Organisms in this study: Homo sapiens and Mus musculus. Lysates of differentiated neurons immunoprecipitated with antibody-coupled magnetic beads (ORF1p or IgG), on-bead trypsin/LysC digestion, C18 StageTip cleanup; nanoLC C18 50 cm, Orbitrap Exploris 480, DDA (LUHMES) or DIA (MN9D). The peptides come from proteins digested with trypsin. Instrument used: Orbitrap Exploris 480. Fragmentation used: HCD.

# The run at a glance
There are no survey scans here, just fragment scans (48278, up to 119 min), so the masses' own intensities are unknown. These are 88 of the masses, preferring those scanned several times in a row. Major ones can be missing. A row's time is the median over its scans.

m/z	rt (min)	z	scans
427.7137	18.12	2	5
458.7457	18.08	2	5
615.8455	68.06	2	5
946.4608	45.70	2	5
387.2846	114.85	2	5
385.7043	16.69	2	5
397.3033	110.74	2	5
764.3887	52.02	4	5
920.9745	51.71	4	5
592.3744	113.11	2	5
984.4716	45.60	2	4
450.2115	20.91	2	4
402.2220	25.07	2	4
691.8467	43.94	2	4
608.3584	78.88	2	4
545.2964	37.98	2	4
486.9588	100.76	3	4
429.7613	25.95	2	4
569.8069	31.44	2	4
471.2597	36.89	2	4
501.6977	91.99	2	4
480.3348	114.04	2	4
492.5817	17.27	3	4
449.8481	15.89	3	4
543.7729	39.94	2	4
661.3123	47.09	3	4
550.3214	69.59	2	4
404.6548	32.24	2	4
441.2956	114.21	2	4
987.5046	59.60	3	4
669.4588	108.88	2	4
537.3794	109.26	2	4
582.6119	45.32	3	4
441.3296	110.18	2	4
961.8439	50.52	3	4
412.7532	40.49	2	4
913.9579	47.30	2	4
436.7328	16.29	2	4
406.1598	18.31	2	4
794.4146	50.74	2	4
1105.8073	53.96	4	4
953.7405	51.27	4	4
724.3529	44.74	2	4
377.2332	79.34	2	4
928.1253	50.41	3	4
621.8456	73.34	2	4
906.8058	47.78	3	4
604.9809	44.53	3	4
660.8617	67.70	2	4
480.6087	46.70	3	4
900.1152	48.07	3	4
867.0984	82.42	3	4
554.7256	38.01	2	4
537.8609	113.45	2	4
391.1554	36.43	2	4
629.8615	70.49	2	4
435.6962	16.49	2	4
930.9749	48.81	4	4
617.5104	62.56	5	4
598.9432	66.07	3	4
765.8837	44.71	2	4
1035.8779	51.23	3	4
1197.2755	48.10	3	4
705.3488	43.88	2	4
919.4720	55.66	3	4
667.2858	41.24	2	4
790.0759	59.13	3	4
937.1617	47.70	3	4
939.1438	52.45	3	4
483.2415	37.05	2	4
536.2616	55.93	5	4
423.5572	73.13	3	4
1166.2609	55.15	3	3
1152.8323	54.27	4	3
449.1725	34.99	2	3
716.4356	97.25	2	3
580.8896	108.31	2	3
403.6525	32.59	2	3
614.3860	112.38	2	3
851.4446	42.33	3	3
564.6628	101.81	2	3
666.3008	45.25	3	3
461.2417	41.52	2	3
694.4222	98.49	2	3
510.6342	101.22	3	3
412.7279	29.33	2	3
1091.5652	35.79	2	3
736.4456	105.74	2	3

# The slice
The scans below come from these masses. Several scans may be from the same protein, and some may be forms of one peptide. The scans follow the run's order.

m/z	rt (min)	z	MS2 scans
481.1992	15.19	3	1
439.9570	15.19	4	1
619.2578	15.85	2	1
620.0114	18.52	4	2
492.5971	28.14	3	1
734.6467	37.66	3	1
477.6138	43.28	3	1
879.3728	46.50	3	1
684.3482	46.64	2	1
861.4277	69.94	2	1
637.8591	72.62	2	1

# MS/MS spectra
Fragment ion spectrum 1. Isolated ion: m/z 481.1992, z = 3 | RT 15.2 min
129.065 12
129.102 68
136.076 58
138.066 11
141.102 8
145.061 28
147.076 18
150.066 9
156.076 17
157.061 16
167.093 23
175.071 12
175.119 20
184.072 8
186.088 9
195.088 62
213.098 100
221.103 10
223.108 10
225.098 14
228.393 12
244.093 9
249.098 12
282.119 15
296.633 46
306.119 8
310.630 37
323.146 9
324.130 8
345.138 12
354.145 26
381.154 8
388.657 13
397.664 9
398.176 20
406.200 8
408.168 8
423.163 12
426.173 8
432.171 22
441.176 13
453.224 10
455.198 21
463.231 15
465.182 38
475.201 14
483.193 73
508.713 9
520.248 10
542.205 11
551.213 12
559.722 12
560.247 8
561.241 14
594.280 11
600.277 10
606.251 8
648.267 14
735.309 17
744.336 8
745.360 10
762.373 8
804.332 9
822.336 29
Hits: {"HGSGSGHSSSYGQHG": 0.99}
From: Hornerin (HRNR, Q86YZ3), a common contaminant
Fragment ions:
  213.098 y2
  398.176 y4
  561.241 y5
  648.267 y6
  735.309 y7
  822.336 y8
  508.713 y10^2
  195.088 b2
  282.119 b3
  426.173 b5
  483.193 b6
  310.630 b7^2
  354.145 b8^2
  397.664 b9^2
  441.176 b10^2
  551.213 b12^2
  323.146 y3-H2O
  324.130 y3-NH3
  381.154 y4-NH3
  804.332 y8-H2O
  408.168 b5-H2O
  465.182 b6-H2O
  345.138 b8-H2O^2
  388.657 b9-H2O^2
  432.171 b10-H2O^2
  606.251 b13-H2O^2
  167.093 a2
  455.198 a6
  475.201 precursor-H2O^3
  145.061 internal-GS
  147.076 internal-SS-CO
  157.061 internal-SS-H2O
  175.071 internal-SS
  186.088 internal-GQ
  225.098 internal-HS
  136.076 immonium Y

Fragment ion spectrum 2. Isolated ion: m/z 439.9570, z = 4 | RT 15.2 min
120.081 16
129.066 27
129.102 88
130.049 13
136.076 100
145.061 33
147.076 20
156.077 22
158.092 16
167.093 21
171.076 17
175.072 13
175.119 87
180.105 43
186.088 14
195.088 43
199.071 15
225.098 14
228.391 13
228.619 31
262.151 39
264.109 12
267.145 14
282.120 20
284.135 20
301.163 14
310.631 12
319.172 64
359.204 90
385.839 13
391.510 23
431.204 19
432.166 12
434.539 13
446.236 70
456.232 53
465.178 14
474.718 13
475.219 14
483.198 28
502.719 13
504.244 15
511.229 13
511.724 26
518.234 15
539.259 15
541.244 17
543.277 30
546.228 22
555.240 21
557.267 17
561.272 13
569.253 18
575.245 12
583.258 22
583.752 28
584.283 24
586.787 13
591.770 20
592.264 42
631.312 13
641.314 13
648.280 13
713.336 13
Hits: {"QSSGHGRQGSGSGQSPSR": 0.90}
From: Hornerin (HRNR, Q86YZ3), a common contaminant
Fragment ions:
  175.119 y1
  262.151 y2
  359.204 y3
  180.105 y3^2
  446.236 y4
  631.312 y6
  592.264 b13^2
  158.092 y1-NH3
  557.267 y5-NH3
  199.071 b2-NH3
  511.229 b11-H2O^2
  511.724 b11-NH3^2
  555.240 b12-NH3^2
  583.258 b13-H2O^2
  583.752 b13-NH3^2
  264.109 internal-SGH-H2O
  282.120 internal-SGH

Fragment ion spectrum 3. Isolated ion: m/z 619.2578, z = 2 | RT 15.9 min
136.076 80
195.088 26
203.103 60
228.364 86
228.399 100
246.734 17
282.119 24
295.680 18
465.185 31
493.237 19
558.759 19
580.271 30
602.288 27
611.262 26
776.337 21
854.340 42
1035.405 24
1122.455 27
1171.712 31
Hits: {"HGSGSGQSSSYSP": 0.90}
From: Hornerin (HRNR, Q86YZ3), a common contaminant
Fragment ions:
  203.103 y2
  195.088 b2
  282.119 b3
  611.262 b7
  1035.405 b11
  1122.455 b12
  465.185 b6-H2O
  854.340 b10-H2O
  136.076 immonium Y

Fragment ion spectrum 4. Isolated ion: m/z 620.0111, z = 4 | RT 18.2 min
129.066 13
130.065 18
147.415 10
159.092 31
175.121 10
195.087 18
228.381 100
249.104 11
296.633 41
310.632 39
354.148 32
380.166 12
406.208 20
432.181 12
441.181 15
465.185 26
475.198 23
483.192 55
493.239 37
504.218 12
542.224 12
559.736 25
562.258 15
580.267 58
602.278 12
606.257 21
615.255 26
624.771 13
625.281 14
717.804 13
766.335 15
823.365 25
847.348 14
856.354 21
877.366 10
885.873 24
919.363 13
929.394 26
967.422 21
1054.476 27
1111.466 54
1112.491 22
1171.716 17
Compared with scan 1, this peptide measures about 1035.44 Da heavier. Recurring here: scan 1's b2, b6, b7^2, b8^2 and b10^2.
Hits: {"HGSGSGHSSSYGQHGSGSGWSSSSGR": 0.99}
From: Hornerin (HRNR, Q86YZ3), a common contaminant
Fragment ions:
  175.121 y1
  406.208 y4
  493.239 y5
  580.267 y6
  766.335 y7
  823.365 y8
  967.422 y10
  1111.466 y12
  624.771 y13^2
  885.873 y18^2
  929.394 y19^2
  195.087 b2
  483.192 b6
  310.632 b7^2
  354.148 b8^2
  441.181 b10^2
  615.255 b13^2
  475.198 b15^3
  856.354 b19^2
  562.258 y6-H2O
  877.366 y18-NH3^2
  465.185 b6-H2O
  432.181 b10-H2O^2
  542.224 b12-H2O^2
  606.257 b13-H2O^2
  847.348 b19-H2O^2
  380.166 internal-GQHG
  159.092 immonium W

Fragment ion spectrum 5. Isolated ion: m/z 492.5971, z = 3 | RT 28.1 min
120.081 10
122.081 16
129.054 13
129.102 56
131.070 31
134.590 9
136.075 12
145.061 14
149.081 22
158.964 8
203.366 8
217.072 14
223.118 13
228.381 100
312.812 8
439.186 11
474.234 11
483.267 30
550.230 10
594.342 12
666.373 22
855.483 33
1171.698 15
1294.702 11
Hits: {"GSGSGFKPFKGGPPR": 0.90}
From: SAFB-like transcription modulator (SLTM, Q9NWH9)
Fragment ions:
  483.267 y5
  855.483 y8
  594.342 y11^2
  666.373 y13^2
  145.061 b2
  120.081 immonium F

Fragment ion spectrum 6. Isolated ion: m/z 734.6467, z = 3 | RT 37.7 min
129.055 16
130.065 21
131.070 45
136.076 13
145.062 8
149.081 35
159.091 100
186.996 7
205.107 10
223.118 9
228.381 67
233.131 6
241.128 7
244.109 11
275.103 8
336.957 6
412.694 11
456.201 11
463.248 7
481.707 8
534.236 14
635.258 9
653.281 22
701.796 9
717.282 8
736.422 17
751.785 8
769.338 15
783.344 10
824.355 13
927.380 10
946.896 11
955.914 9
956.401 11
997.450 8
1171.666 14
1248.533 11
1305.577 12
Hits: {"GRHGSGSGQSSSYGPYGSGSGWS": 0.80}
From: Hornerin (HRNR, Q86YZ3), a common contaminant, if the peptide is right
Fragment ions:
  412.694 b9^2
  456.201 b10^2
  1248.533 b13
  1305.577 b14
  653.281 b14^2
  701.796 b15^2
  783.344 b16^2
  927.380 b20^2
  955.914 b21^2
  534.236 b12-H2O^2
  946.896 b21-H2O^2
  136.076 immonium Y
  159.091 immonium W

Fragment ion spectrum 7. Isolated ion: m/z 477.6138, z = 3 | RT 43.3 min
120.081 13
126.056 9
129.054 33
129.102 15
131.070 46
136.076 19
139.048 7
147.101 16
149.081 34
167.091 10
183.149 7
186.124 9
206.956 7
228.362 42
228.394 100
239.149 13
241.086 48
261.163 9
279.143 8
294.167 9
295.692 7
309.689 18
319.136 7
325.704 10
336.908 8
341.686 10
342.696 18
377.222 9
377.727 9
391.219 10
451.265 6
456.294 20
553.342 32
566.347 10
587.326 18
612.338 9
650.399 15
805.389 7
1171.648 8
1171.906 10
Hits: {"YPARVPPPPPIAR": 0.85}
From: Heterogeneous nuclear ribonucleoproteins C1/C2 (HNRNPC, P07910)
Fragment ions:
  456.294 y4
  553.342 y5
  650.399 y6
  325.704 y6^2
  587.326 b5
  294.167 b5^2
  342.696 b6^2
  391.219 b7^2
  136.076 immonium Y

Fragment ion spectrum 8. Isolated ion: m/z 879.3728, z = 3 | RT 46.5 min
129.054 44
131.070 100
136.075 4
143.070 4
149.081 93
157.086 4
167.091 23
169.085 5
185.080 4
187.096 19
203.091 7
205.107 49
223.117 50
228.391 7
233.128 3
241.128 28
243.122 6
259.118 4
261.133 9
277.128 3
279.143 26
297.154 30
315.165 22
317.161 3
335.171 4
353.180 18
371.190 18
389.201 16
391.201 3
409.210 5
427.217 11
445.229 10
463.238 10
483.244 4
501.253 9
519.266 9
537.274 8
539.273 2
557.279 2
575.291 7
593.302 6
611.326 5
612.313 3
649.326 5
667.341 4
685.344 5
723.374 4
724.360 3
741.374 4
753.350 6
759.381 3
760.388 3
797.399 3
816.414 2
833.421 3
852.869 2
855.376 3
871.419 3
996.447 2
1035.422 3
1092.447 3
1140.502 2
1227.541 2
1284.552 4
Hits: {"HGSGSGQSSSYGPYGSGSGWSSSRGPY": 0.75}
From: Hornerin (HRNR, Q86YZ3), a common contaminant, if the peptide is right
Fragment ions:
  753.350 y7
  996.447 y9
  1140.502 y11
  1227.541 y12
  1284.552 y13
  1035.422 b11
  1092.447 b12
  167.091 a2
  136.075 immonium Y

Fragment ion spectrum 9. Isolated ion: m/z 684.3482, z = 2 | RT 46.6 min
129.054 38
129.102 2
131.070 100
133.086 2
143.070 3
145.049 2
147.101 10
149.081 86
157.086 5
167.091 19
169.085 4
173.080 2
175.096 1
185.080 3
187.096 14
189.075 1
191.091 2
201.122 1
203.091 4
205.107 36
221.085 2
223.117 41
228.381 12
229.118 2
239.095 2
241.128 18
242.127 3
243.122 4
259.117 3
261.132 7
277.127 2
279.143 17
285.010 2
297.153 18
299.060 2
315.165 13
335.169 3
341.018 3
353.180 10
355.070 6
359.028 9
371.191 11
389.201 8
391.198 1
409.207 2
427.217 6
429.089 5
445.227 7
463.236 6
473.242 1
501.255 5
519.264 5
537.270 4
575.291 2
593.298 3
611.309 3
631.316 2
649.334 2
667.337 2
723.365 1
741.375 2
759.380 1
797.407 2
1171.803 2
Hits: unknown

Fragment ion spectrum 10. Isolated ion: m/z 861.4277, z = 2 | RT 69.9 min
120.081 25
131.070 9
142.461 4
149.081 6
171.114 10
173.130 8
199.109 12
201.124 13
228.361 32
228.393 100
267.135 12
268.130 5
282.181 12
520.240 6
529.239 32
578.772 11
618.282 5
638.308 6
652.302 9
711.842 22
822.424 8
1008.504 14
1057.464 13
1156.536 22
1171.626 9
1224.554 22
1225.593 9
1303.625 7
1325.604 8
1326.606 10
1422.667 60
Hits: {"LSVPTSEWQRGDVFT": 0.99}
Fragment ions:
  267.135 y2
  822.424 y7
  1008.504 y8
  1224.554 y10
  1325.604 y11
  1422.667 y12
  711.842 y12^2
  201.124 b2
  520.240 y5-H2O
  282.181 b3-H2O
  173.130 a2
  171.114 internal-PT-CO
  199.109 internal-PT
  120.081 immonium F
  1326.606 y11 isotope

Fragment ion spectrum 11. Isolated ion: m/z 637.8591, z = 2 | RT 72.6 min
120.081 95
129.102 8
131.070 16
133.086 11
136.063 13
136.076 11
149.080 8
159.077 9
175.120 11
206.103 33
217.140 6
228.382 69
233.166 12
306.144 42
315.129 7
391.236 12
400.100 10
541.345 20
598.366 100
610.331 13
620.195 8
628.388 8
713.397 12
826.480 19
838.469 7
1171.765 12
Hits: not identified

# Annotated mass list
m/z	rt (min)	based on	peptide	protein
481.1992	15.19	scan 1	HGSGSGHSSSYGQHG	HRNR, a contaminant
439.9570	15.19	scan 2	QSSGHGRQGSGSGQSPSR	HRNR, a contaminant
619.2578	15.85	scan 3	HGSGSGQSSSYSP	HRNR, a contaminant
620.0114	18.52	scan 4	HGSGSGHSSSYGQHGSGSGWSSSSGR	HRNR, a contaminant
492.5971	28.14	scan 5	GSGSGFKPFKGGPPR	SLTM
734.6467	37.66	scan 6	GRHGSGSGQSSSYGPYGSGSGWS (uncertain)	HRNR, a contaminant, if the peptide is right
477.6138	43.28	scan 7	YPARVPPPPPIAR	HNRNPC
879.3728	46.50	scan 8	HGSGSGQSSSYGPYGSGSGWSSSRGPY (uncertain)	HRNR, a contaminant, if the peptide is right
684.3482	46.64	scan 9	unlabelled	-
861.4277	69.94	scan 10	LSVPTSEWQRGDVFT	-
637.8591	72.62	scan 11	unlabelled	-

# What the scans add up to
- Scans 1, 2, 3 and 4: 4 peptides of Hornerin (HRNR, Q86YZ3), a common contaminant. These scans cover residues 1365-1390, 1484-1496 and 1698-1715 of its 2850 residues. Scans 6 and 8 may belong here too.